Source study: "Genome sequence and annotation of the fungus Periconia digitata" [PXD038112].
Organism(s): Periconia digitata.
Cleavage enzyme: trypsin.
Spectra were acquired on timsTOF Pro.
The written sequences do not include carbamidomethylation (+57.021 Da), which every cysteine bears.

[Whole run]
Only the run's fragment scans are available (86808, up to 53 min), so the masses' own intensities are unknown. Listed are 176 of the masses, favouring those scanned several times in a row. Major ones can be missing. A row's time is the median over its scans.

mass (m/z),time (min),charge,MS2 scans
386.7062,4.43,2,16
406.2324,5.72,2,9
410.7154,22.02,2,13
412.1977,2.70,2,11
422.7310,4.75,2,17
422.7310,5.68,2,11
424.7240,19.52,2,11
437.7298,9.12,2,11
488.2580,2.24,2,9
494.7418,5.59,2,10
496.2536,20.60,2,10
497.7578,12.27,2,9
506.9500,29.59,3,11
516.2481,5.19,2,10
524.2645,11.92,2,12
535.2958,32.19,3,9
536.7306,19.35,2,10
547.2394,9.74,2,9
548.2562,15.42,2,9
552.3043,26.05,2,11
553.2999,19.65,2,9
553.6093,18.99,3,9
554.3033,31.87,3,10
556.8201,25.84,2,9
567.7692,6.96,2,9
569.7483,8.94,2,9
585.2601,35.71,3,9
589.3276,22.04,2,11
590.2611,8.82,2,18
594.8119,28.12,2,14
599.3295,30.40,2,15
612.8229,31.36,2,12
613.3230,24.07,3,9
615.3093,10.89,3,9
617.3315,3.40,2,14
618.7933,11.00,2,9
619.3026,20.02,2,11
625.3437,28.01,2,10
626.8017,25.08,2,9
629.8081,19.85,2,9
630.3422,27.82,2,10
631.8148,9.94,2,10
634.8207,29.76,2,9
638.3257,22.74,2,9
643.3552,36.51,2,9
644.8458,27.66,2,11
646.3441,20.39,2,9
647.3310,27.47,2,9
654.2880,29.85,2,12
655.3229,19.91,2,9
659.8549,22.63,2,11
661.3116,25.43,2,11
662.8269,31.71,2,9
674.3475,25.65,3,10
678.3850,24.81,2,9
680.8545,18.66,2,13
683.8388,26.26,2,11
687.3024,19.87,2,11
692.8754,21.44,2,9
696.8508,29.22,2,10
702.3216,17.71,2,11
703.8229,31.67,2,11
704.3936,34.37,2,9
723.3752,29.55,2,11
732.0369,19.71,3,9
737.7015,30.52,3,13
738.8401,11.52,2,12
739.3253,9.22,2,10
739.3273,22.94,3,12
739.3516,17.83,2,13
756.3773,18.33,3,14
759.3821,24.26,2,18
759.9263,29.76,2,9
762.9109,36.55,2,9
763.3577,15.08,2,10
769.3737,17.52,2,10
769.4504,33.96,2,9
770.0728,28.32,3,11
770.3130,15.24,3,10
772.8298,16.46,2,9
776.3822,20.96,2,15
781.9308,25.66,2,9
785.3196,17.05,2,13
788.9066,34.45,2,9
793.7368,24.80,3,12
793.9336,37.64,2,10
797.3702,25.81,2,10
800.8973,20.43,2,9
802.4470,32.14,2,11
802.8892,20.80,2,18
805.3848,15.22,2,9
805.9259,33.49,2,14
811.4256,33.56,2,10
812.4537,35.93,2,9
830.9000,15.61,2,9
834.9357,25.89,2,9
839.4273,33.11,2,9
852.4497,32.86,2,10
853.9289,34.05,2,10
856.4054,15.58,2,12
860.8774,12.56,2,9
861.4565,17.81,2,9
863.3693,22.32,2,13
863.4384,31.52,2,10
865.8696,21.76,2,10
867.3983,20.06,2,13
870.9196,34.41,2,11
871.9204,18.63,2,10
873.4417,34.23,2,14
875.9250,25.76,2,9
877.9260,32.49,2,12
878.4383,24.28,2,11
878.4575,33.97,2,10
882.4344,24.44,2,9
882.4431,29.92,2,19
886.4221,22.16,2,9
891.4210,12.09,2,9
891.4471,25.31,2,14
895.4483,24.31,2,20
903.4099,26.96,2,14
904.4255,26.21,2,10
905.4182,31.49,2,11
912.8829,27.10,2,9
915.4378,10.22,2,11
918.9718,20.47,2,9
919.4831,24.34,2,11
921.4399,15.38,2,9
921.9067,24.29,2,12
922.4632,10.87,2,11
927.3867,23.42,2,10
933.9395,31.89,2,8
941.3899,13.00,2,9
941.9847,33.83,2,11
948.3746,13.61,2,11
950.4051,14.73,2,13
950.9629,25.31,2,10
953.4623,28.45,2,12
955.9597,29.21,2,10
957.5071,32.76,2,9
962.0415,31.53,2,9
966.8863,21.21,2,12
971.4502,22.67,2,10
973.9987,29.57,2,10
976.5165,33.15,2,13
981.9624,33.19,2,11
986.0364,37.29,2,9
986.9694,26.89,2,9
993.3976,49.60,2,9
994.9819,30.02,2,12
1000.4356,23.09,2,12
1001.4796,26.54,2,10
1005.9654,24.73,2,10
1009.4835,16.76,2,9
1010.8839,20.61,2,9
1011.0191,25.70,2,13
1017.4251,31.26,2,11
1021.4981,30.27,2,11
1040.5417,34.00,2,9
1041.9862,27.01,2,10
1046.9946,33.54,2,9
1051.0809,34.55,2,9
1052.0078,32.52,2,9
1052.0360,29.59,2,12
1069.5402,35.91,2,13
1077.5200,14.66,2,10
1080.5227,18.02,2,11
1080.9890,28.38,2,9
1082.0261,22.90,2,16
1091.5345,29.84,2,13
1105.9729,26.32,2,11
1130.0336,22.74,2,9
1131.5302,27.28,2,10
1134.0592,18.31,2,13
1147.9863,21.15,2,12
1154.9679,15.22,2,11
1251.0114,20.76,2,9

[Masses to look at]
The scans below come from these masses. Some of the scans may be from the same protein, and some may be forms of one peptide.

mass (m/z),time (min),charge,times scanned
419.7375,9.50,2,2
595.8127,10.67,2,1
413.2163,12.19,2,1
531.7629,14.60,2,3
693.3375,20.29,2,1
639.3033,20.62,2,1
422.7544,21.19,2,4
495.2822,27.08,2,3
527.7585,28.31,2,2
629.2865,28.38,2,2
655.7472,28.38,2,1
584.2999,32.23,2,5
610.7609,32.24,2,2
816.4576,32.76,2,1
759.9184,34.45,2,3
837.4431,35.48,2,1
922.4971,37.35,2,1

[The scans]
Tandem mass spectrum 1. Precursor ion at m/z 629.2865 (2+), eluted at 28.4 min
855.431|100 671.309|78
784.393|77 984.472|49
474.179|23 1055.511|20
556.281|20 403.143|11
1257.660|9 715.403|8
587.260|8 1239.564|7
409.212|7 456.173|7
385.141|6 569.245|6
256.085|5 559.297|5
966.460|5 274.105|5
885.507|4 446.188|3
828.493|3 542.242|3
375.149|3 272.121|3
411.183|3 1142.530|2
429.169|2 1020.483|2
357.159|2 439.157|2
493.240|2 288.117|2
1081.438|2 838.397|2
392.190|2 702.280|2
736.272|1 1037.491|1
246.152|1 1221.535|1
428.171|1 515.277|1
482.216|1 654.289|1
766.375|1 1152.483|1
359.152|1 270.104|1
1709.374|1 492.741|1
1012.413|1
Peak assignments: 246.152 [y2]; 409.212 [y3]; 556.281 [y4]; 671.309 [y5]; 784.393 [y6]; 855.431 [y7]; 984.472 [y8]; 492.741 [y8^2]; 1055.511 [y9]; 1142.530 [y10]; 274.105 [b3]; 403.143 [b4]; 474.179 [b5]; 587.260 [b6]; 702.280 [b7]; 1012.413 [b9]; 392.190 [y3-17]; 654.289 [y5-17]; 766.375 [y6-18]; 838.397 [y7-17]; 966.460 [y8-18]; 1037.491 [y9-18]; 385.141 [b4-18]; 456.173 [b5-18]; 569.245 [b6-18]; 375.149 [a4]; 446.188 [a5]; 270.104 [int SAE-18]; 272.121 [int AEA]; 288.117 [int SAE]; 359.152 [int SAEA]
Likeliest peptide: DSAEAIDFYAR
Conf.: firm
Source protein: alcohol dehydrogenase (PDIGIT_LOCUS2029, A0A9W4U311)

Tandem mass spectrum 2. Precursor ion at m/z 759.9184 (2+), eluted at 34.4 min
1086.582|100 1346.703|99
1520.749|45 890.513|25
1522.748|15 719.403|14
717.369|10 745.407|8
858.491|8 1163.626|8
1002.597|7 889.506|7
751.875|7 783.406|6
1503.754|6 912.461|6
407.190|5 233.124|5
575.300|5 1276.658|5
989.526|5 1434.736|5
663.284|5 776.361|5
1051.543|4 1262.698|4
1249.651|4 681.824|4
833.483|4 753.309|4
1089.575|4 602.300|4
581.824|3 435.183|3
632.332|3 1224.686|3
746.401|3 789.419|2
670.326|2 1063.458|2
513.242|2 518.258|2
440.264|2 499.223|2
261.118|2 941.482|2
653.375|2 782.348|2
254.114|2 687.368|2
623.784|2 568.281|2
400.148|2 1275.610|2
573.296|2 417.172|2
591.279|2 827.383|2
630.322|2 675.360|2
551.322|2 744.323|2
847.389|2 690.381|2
Peak assignments: 551.322 [y5]; 719.403 [y7]; 889.506 [y9]; 1002.597 [y10]; 581.824 [y11^2]; 630.322 [b6]; 573.296 [y11-17^2]
Likeliest peptide: GTVVCIGLPAGAYLK
Conf.: good
Source protein: alcohol dehydrogenase (PDIGIT_LOCUS2029, A0A9W4U311)
Apparently also in the isolation window: SSPYPMLAVDEALK (2+, m/z 760.88): 435.183 [b4]; 575.300 [y5]; 745.407 [y7]; 776.361 [b7]; 858.491 [y8]; 989.526 [y9]; 1086.582 [y10]; 1249.651 [y11]; 1346.703 [y12]

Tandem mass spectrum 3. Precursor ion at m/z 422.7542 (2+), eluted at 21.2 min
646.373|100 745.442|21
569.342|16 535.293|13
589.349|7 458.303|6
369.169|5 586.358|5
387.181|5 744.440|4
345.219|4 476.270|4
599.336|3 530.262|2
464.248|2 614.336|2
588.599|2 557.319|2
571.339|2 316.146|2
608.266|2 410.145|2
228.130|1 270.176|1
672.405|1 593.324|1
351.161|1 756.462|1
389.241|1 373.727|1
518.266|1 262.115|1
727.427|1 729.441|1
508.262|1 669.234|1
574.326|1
Peak assignments: 389.241 [y3]; 476.270 [y4]; 589.349 [y5]; 646.373 [y6]; 745.442 [y7]; 571.339 [y5-18]; 727.427 [y7-18]
Likeliest peptide: VVGLSELK
Conf.: firm
Source protein: alcohol dehydrogenase (PDIGIT_LOCUS2029, A0A9W4U311)

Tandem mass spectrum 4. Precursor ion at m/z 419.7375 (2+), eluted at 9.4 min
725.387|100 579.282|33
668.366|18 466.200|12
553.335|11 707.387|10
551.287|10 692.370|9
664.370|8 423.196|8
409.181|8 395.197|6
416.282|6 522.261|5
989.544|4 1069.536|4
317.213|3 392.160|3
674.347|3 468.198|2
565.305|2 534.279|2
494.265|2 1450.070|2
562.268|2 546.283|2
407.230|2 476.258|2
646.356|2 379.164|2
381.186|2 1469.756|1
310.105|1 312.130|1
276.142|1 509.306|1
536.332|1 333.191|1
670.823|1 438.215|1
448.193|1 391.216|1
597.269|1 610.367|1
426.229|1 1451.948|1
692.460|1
Peak assignments: 317.213 [y3]; 416.282 [y4]; 553.335 [y5]; 668.366 [y6]; 725.387 [y7]; 423.196 [b4]; 522.261 [b5]; 579.282 [b6]; 692.370 [b7]; 674.347 [b7-18]; 395.197 [a4]; 494.265 [a5]; 551.287 [a6]; 664.370 [a7]; 409.181 [int GDHV]
Likeliest peptide: LGDHVGIK
Conf.: firm
Source protein: alcohol dehydrogenase (PDIGIT_LOCUS2029, A0A9W4U311)

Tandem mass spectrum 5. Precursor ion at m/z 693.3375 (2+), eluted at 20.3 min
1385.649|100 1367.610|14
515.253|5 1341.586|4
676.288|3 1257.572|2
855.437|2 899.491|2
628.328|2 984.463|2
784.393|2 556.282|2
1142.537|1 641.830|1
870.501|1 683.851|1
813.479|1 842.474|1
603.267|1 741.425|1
Compared with scan 1, the neutral mass is about 128.10 Da heavier. Shared peaks include that scan's y4, y6, y7, y8 and y10.
Peak assignments: 556.282 [y4]; 784.393 [y6]; 855.437 [y7]; 984.463 [y8]; 1142.537 [y10]; 1257.572 [y11]; 1385.649 [prec]
Likeliest peptide: KDSAEAIDFYAR
Conf.: good
Source protein: alcohol dehydrogenase (PDIGIT_LOCUS2029, A0A9W4U311)

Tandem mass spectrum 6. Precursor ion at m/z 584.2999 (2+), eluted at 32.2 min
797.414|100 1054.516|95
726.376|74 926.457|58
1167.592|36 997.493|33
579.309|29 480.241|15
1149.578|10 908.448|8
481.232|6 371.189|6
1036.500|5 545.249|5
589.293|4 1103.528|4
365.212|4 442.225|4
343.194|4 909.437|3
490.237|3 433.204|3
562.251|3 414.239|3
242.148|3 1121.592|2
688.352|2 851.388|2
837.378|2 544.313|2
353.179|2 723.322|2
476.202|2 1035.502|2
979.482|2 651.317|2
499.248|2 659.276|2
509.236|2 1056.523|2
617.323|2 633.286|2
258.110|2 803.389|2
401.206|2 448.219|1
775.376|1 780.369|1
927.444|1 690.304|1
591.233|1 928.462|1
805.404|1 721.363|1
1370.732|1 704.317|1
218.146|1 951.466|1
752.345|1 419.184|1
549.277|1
Peak assignments: 218.146 [y2]; 365.212 [y3]; 480.241 [y4]; 579.309 [y5]; 726.376 [y6]; 797.414 [y7]; 926.457 [y8]; 997.493 [y9]; 499.248 [y9^2]; 1054.516 [y10]; 242.148 [b3]; 371.189 [b4]; 442.225 [b5]; 589.293 [b6]; 688.352 [b7]; 803.389 [b8]; 908.448 [y8-18]; 909.437 [y8-17]; 979.482 [y9-18]; 490.237 [y9-18^2]; 1036.500 [y10-18]; 353.179 [b4-18]; 343.194 [a4]; 1167.592 [prec]; 433.204 [int AFVD]; 509.236 [int FVDF]
Likeliest peptide: LGAEAFVDFAK
Conf.: firm
Source protein: alcohol dehydrogenase (PDIGIT_LOCUS2029, A0A9W4U311)

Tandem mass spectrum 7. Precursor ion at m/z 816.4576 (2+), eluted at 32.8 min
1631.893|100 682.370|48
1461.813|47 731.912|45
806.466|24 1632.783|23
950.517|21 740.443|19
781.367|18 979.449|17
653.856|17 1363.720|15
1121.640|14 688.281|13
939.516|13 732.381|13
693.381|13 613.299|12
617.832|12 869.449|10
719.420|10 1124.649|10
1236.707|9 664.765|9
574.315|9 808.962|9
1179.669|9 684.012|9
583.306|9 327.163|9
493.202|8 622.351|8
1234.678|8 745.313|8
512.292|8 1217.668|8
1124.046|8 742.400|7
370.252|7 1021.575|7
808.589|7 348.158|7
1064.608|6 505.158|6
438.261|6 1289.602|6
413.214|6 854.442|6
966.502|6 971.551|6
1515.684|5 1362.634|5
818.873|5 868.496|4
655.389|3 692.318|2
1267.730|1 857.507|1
Peak assignments: 622.351 [y5]; 693.381 [y6]; 806.466 [y7]; 950.517 [y9]; 1234.678 [y13]; 617.832 [y13^2]; 1461.813 [y16]; 512.292 [b7]; 682.370 [b9]; 939.516 [b12]; 1217.668 [y13-17]; 1631.893 [prec]
Likeliest peptide: AVVGAGGGLGSLALQYAK
Conf.: fair
Source protein: alcohol dehydrogenase (PDIGIT_LOCUS2029, A0A9W4U311), if the peptide is right

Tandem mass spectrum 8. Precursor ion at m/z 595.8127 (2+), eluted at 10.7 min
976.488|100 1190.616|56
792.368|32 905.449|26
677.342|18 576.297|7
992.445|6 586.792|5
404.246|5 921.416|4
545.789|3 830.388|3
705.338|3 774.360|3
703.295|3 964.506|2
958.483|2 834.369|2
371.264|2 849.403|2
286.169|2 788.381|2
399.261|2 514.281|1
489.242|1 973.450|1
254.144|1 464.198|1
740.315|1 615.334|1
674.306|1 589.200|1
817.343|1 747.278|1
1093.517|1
Peak assignments: 404.246 [y3]; 576.297 [y5]; 677.342 [y6]; 792.368 [y7]; 905.449 [y8]; 976.488 [y9]; 286.169 [b3]; 399.261 [b4]; 514.281 [b5]; 615.334 [b6]; 774.360 [y7-18]; 958.483 [y9-18]; 371.264 [a4]; 1190.616 [prec]
Likeliest peptide: TIAIDTGDEKK
Conf.: firm
Source protein: alcohol dehydrogenase (PDIGIT_LOCUS2029, A0A9W4U311)

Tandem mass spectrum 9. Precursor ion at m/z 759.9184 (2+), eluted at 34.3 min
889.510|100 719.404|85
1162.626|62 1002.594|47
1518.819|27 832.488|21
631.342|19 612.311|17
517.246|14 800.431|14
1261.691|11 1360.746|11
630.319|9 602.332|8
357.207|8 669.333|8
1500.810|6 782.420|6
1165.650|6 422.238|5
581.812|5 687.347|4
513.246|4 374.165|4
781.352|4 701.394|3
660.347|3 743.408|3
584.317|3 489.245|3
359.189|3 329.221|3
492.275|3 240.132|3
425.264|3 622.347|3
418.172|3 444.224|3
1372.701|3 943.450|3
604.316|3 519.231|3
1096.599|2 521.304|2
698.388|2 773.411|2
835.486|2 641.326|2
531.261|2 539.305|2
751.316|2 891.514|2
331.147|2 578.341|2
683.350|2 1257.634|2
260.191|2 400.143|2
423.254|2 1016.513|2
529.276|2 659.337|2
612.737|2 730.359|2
The same precursor as scan 2 and at about the same time. Shared peaks include that scan's b6, y7, y9, y10 and y11^2.
Peak assignments: 260.191 [y2]; 423.254 [y3]; 622.347 [y6]; 719.404 [y7]; 832.488 [y8]; 889.510 [y9]; 1002.594 [y10]; 1162.626 [y11]; 581.812 [y11^2]; 1261.691 [y12]; 631.342 [y12^2]; 1360.746 [y13]; 357.207 [b4]; 517.246 [b5]; 630.319 [b6]; 687.347 [b7]; 800.431 [b8]; 1096.599 [b12]; 1372.701 [b14]; 240.132 [b3-18]; 612.311 [b6-18]; 669.333 [b7-18]; 782.420 [b8-18]; 489.245 [a5]; 602.332 [a6]; 1518.819 [prec]; 444.224 [int CIGL]
Likeliest peptide: GTVVCIGLPAGAYLK
Conf.: firm
Source protein: alcohol dehydrogenase (PDIGIT_LOCUS2029, A0A9W4U311)

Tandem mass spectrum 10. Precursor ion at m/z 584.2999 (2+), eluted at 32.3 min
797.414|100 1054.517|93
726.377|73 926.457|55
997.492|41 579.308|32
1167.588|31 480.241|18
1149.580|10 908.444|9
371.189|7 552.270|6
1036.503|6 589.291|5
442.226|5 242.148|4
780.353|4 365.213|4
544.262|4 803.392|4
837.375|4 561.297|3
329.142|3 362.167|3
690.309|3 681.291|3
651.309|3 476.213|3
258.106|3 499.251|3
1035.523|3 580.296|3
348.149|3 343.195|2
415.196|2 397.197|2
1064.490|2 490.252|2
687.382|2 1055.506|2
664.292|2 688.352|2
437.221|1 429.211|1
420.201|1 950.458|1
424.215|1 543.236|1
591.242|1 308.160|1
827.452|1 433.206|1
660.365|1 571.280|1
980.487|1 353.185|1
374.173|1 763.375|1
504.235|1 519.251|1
The same precursor as scan 6 and at about the same time. Recurring here: scan 6's y4, y5, y6, y7, y8, y9, y9^2 and y10.
Peak assignments: 365.213 [y3]; 480.241 [y4]; 579.308 [y5]; 726.377 [y6]; 797.414 [y7]; 926.457 [y8]; 997.492 [y9]; 499.251 [y9^2]; 1054.517 [y10]; 242.148 [b3]; 371.189 [b4]; 442.226 [b5]; 589.291 [b6]; 688.352 [b7]; 803.392 [b8]; 950.458 [b9]; 561.297 [y5-18]; 908.444 [y8-18]; 490.252 [y9-18^2]; 1036.503 [y10-18]; 519.251 [y10-17^2]; 353.185 [b4-18]; 424.215 [b5-18]; 571.280 [b6-18]; 343.195 [a4]; 660.365 [a7]; 258.106 [int GAE]; 329.142 [int GAEA]; 362.167 [int FVD]; 433.206 [int AFVD]
Likeliest peptide: LGAEAFVDFAK
Conf.: firm
Source protein: alcohol dehydrogenase (PDIGIT_LOCUS2029, A0A9W4U311)

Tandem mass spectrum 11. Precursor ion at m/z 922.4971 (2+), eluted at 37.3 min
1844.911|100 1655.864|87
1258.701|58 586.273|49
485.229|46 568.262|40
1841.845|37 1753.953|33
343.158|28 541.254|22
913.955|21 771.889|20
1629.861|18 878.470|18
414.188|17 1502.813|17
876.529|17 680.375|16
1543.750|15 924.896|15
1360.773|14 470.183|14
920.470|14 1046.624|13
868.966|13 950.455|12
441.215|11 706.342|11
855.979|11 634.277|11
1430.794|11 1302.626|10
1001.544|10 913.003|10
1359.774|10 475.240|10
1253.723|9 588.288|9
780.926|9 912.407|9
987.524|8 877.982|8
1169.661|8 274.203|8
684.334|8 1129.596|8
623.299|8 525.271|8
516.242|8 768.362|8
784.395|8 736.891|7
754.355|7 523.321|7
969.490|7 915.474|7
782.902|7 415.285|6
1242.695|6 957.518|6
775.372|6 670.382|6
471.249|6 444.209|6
Peak assignments: 415.285 [y4]; 876.529 [y9]; 1046.624 [y11]; 1258.701 [y13]; 1359.774 [y14]; 680.375 [y14^2]; 1430.794 [y15]; 1629.861 [y17]; 343.158 [b3]; 414.188 [b4]; 485.229 [b5]; 586.273 [b6]; 771.889 [b16^2]; 1655.864 [b17]; 877.982 [b18^2]; 855.979 [y18-18^2]; 568.262 [b6-18]; 950.455 [b10-18]; 706.342 [b15-18^2]; 868.966 [b18-18^2]; 1360.773 [y14 13C]
Likeliest peptide: DVQAATPDGLGPHAVLLVA
Conf.: firm
Source protein: alcohol dehydrogenase (PDIGIT_LOCUS2029, A0A9W4U311)

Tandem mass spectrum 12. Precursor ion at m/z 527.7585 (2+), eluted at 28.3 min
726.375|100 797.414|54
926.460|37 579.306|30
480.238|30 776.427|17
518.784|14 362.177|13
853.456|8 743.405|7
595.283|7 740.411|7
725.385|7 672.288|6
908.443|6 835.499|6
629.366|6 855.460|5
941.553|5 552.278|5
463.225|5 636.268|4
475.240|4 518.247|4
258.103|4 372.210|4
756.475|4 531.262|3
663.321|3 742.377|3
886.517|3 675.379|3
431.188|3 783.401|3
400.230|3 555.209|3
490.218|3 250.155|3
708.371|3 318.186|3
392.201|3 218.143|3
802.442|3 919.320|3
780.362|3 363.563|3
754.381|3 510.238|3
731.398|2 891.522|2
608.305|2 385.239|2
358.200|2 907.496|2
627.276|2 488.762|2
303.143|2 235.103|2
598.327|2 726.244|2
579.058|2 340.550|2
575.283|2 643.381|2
Relative to scan 6, the neutral mass is about 113.08 Da lighter. Recurring here: scan 6's y4, y5, y6, y7 and y8. Shifted by that mass: scan 6's b4 to 258.103 (b3 here), b7 to 575.283 (b6 here).
Peak assignments: 480.238 [y4]; 579.306 [y5]; 726.375 [y6]; 797.414 [y7]; 926.460 [y8]; 258.103 [b3]; 575.283 [b6]; 463.225 [y4-17]; 708.371 [y6-18]; 908.443 [y8-18]; 672.288 [b7-18]
Likeliest peptide: GAEAFVDFAK
Conf.: firm
Source protein: alcohol dehydrogenase (PDIGIT_LOCUS2029, A0A9W4U311)

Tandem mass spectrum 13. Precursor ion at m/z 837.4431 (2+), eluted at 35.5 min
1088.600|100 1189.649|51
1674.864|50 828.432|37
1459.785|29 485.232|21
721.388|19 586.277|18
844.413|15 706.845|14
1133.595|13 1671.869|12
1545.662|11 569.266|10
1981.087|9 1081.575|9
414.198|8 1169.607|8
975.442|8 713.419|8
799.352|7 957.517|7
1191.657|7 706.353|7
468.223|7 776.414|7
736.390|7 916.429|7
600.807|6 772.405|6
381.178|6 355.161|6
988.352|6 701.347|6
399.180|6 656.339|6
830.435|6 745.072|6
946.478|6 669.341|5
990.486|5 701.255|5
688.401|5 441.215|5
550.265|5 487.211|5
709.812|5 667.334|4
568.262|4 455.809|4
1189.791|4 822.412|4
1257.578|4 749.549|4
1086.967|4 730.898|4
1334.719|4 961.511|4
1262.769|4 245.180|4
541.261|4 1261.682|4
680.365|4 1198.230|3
Peak assignments: 245.180 [y2]; 1088.600 [y11]; 1189.649 [y12]; 1459.785 [y15]; 414.198 [b4]; 485.232 [b5]; 586.277 [b6]; 721.388 [y15-18^2]; 568.262 [b6-18]; 706.353 [b15-18^2]; 706.845 [b15-17^2]; 828.432 [prec-18^2]
Likeliest peptide: DVQAATPDGLGPHAVLL
Conf.: tentative
Source protein: alcohol dehydrogenase (PDIGIT_LOCUS2029, A0A9W4U311), if the peptide is right

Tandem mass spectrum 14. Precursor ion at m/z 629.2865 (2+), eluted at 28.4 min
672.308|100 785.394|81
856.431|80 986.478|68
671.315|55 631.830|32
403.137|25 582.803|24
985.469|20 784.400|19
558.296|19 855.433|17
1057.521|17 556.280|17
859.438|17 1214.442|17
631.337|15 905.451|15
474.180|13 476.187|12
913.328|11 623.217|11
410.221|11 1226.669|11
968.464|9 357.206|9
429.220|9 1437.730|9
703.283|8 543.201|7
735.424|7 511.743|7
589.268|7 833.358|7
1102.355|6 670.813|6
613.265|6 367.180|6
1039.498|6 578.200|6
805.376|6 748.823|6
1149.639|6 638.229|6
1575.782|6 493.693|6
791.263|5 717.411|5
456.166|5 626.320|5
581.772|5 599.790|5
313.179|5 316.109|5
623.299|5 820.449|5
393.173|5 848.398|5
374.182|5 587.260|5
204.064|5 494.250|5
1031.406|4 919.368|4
Same precursor as scan 1 and at about the same time. Shared peaks include scan 1's b5, b6, y4, y5, y6 and y7.
Peak assignments: 556.280 [y4]; 671.315 [y5]; 784.400 [y6]; 855.433 [y7]; 474.180 [b5]; 587.260 [b6]; 456.166 [b5-18]
Likeliest peptide: DSAEAIDFYAR
Conf.: good
Source protein: alcohol dehydrogenase (PDIGIT_LOCUS2029, A0A9W4U311)

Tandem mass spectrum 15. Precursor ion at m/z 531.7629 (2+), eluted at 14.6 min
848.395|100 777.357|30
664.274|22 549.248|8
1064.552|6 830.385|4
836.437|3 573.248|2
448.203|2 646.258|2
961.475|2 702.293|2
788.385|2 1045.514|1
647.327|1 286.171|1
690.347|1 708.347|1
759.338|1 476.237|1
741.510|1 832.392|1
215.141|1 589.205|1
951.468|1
Compared with scan 8, this peptide measures about 128.10 Da lighter. The peaks in common include scan 8's b3. Moved by the same mass: that scan's y5 to 448.203 (y4 here), y6 to 549.248 (y5 here), y7 to 664.274 (y6 here), y8 to 777.357 (y7 here), y9 to 848.395 (y8 here).
Peak assignments: 448.203 [y4]; 549.248 [y5]; 664.274 [y6]; 777.357 [y7]; 848.395 [y8]; 961.475 [y9]; 215.141 [b2]; 286.171 [b3]; 646.258 [y6-18]; 759.338 [y7-18]; 830.385 [y8-18]
Likeliest peptide: TIAIDTGDEK
Conf.: firm
Source protein: alcohol dehydrogenase (PDIGIT_LOCUS2029, A0A9W4U311)

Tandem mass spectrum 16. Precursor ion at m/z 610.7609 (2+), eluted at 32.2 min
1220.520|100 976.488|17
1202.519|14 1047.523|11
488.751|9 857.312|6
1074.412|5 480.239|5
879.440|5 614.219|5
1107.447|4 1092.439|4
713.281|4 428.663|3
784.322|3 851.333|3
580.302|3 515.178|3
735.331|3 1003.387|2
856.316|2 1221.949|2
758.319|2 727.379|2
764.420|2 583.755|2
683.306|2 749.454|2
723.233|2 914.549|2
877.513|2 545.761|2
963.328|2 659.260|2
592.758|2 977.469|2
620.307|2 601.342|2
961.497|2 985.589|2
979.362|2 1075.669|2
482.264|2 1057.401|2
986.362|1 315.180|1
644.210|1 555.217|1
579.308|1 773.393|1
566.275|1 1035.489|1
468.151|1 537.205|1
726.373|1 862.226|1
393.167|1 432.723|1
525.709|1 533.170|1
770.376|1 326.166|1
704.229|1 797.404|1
Peak assignments: 480.239 [y4]; 579.308 [y5]; 726.373 [y6]; 797.404 [y7]; 979.362 [y8]; 525.709 [y9^2]; 1107.447 [y10]; 856.316 [b8]; 1003.387 [b9]; 1074.412 [b10]
Likeliest peptide: LGAEAFVDFAK + an iron(III) ion in place of three protons (+52.911 Da) (site open)
Conf.: tentative
Source protein: alcohol dehydrogenase (PDIGIT_LOCUS2029, A0A9W4U311), if the peptide is right

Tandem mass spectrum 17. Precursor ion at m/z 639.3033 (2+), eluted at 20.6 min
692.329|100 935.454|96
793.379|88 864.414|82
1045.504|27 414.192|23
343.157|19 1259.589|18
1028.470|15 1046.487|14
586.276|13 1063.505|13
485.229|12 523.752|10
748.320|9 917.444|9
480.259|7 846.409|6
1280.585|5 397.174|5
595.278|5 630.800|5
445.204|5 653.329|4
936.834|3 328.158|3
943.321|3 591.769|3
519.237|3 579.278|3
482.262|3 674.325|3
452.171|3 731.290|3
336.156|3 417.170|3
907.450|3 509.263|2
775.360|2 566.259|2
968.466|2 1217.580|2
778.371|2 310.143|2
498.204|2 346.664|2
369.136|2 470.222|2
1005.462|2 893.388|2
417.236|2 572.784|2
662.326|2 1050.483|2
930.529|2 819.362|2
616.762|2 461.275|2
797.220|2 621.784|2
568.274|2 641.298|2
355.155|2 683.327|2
Relative to scan 11, the neutral mass is about 566.39 Da lighter. Recurring here: that scan's b3, b4, b5 and b6. Moved by the same mass: scan 11's y9 to 310.143 (y3 here), y13 to 692.329 (y7 here), y14 to 793.379 (y8 here), y15 to 864.414 (y9 here).
Peak assignments: 310.143 [y3]; 480.259 [y5]; 595.278 [y6]; 692.329 [y7]; 346.664 [y7^2]; 793.379 [y8]; 864.414 [y9]; 935.454 [y10]; 1063.505 [y11]; 343.157 [b3]; 414.192 [b4]; 485.229 [b5]; 586.276 [b6]; 683.327 [b7]; 968.466 [b10]; 674.325 [y7-18]; 775.360 [y8-18]; 846.409 [y9-18]; 917.444 [y10-18]; 1045.504 [y11-18]; 1046.487 [y11-17]; 523.752 [y11-17^2]; 572.784 [y12-18^2]; 397.174 [b4-17]; 568.274 [b6-18]; 630.800 [prec-17^2]
Likeliest peptide: DVQAATPDGLGPH
Conf.: firm
Source protein: alcohol dehydrogenase (PDIGIT_LOCUS2029, A0A9W4U311)

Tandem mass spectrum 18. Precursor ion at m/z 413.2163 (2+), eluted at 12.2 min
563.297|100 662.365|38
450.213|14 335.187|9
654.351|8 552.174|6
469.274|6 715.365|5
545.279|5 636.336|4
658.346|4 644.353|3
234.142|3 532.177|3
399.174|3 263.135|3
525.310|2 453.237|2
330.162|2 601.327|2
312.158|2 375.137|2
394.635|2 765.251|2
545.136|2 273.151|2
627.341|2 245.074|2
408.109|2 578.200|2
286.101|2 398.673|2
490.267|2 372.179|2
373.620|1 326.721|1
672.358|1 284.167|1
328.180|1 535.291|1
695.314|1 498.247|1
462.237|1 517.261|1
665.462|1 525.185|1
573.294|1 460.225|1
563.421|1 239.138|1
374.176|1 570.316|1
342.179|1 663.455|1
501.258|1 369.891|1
Peak assignments: 234.142 [y2]; 335.187 [y3]; 450.213 [y4]; 563.297 [y5]; 662.365 [y6]; 263.135 [b2]; 545.279 [y5-18]; 273.151 [y5-18^2]; 644.353 [y6-18]; 328.180 [int VLD]; 330.162 [int LDT]
Likeliest peptide: YVLDTSK
Conf.: firm
Source protein: alcohol dehydrogenase (PDIGIT_LOCUS2029, A0A9W4U311)

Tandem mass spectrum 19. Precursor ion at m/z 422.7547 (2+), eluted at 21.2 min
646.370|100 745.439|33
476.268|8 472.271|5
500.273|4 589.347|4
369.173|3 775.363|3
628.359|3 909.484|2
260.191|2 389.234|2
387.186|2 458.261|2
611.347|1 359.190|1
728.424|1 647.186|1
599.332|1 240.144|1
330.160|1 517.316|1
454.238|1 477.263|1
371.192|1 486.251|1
Same precursor as scan 3 and at about the same time. Shared peaks include scan 3's y3, y4, y5, y6 and y7.
Peak assignments: 260.191 [y2]; 389.234 [y3]; 476.268 [y4]; 589.347 [y5]; 646.370 [y6]; 745.439 [y7]; 458.261 [y4-18]; 628.359 [y6-18]; 728.424 [y7-17]; 330.160 [int LSE]; 387.186 [int GLSE]
Likeliest peptide: VVGLSELK
Conf.: firm
Source protein: alcohol dehydrogenase (PDIGIT_LOCUS2029, A0A9W4U311)

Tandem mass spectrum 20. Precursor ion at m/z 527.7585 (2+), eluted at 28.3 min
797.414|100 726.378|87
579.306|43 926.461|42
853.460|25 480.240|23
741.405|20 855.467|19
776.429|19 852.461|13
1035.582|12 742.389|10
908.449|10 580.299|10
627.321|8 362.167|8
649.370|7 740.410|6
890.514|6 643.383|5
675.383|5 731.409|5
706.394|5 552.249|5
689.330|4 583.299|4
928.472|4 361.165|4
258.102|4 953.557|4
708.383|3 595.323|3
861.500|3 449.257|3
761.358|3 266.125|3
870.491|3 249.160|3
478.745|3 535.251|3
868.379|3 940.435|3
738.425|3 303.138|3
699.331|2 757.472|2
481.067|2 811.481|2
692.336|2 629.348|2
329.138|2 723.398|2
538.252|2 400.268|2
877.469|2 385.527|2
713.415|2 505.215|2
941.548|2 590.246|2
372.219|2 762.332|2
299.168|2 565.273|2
The same precursor as scan 12 and at about the same time. Shared peaks include that scan's b3, y4, y5, y6, y7 and y8.
Peak assignments: 480.240 [y4]; 579.306 [y5]; 726.378 [y6]; 797.414 [y7]; 926.461 [y8]; 258.102 [b3]; 329.138 [b4]; 708.383 [y6-18]; 908.449 [y8-18]; 362.167 [int FVD]
Likeliest peptide: GAEAFVDFAK
Conf.: firm
Source protein: alcohol dehydrogenase (PDIGIT_LOCUS2029, A0A9W4U311)

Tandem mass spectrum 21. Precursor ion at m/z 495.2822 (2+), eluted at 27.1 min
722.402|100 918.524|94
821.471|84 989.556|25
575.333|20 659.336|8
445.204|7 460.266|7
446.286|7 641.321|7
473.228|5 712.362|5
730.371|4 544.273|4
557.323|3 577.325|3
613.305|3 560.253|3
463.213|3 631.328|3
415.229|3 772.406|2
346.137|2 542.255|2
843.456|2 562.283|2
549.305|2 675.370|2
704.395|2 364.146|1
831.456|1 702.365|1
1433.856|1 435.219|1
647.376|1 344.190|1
Peak assignments: 575.333 [y5]; 722.402 [y6]; 821.471 [y7]; 918.524 [y8]; 415.229 [b4]; 544.273 [b5]; 730.371 [b7]; 843.456 [b8]; 557.323 [y5-18]; 704.395 [y6-18]; 712.362 [b7-18]; 989.556 [prec]; 346.137 [int FES-18]; 364.146 [int FES]; 463.213 [int VFES]; 659.336 [int PVFESV]
Likeliest peptide: APVFESVIK
Conf.: firm
Source protein: alcohol dehydrogenase (PDIGIT_LOCUS2029, A0A9W4U311)

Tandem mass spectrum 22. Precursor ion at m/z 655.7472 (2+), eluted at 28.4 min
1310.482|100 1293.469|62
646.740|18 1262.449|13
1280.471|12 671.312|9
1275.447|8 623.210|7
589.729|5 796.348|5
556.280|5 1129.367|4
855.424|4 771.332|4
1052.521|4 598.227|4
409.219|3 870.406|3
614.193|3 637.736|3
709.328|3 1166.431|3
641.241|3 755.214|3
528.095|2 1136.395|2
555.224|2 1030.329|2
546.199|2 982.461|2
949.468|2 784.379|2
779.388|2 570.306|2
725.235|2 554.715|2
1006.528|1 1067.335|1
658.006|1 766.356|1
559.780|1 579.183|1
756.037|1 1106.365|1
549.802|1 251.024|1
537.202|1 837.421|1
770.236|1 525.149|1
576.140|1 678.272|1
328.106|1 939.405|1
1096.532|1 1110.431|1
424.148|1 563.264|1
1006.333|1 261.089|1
Peak assignments: nothing assigned
Likeliest peptide: unassigned

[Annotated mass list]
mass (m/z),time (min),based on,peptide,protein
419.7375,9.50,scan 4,LGDHVGIK,alcohol dehydrogenase (A0A9W4U311)
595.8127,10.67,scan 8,TIAIDTGDEKK,alcohol dehydrogenase (A0A9W4U311)
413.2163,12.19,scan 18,YVLDTSK,alcohol dehydrogenase (A0A9W4U311)
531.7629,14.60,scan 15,TIAIDTGDEK,alcohol dehydrogenase (A0A9W4U311)
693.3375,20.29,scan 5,KDSAEAIDFYAR,alcohol dehydrogenase (A0A9W4U311)
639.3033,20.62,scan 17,DVQAATPDGLGPH,alcohol dehydrogenase (A0A9W4U311)
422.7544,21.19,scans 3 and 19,VVGLSELK,alcohol dehydrogenase (A0A9W4U311)
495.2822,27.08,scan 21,APVFESVIK,alcohol dehydrogenase (A0A9W4U311)
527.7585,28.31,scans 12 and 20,GAEAFVDFAK,alcohol dehydrogenase (A0A9W4U311)
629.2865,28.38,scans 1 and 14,DSAEAIDFYAR,alcohol dehydrogenase (A0A9W4U311)
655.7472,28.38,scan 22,not assigned,-
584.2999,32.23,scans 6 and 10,LGAEAFVDFAK,alcohol dehydrogenase (A0A9W4U311)
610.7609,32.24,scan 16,LGAEAFVDFAK with an iron(III) ion in place of three protons (+52.911 Da); the site is not settled (only a guess),"alcohol dehydrogenase (A0A9W4U311), if the peptide is right"
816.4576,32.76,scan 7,AVVGAGGGLGSLALQYAK (uncertain),"alcohol dehydrogenase (A0A9W4U311), if the peptide is right"
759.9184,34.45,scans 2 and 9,GTVVCIGLPAGAYLK,alcohol dehydrogenase (A0A9W4U311)
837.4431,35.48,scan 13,DVQAATPDGLGPHAVLL (only a guess),"alcohol dehydrogenase (A0A9W4U311), if the peptide is right"
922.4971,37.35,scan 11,DVQAATPDGLGPHAVLLVA,alcohol dehydrogenase (A0A9W4U311)

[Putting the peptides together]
- Scans 1, 2, 3, 4, 5, 6, 8, 9, 10, 11, 12, 14, 15, 17, 18, 19, 20 and 21: 13 peptides of alcohol dehydrogenase (PDIGIT_LOCUS2029, A0A9W4U311). These scans cover residues 87-94, 200-210, 216-226, 233-251, 268-291, 304-315, 324-331 and 346-352 of its 352 residues. Scans 7, 13 and 16 may belong here too.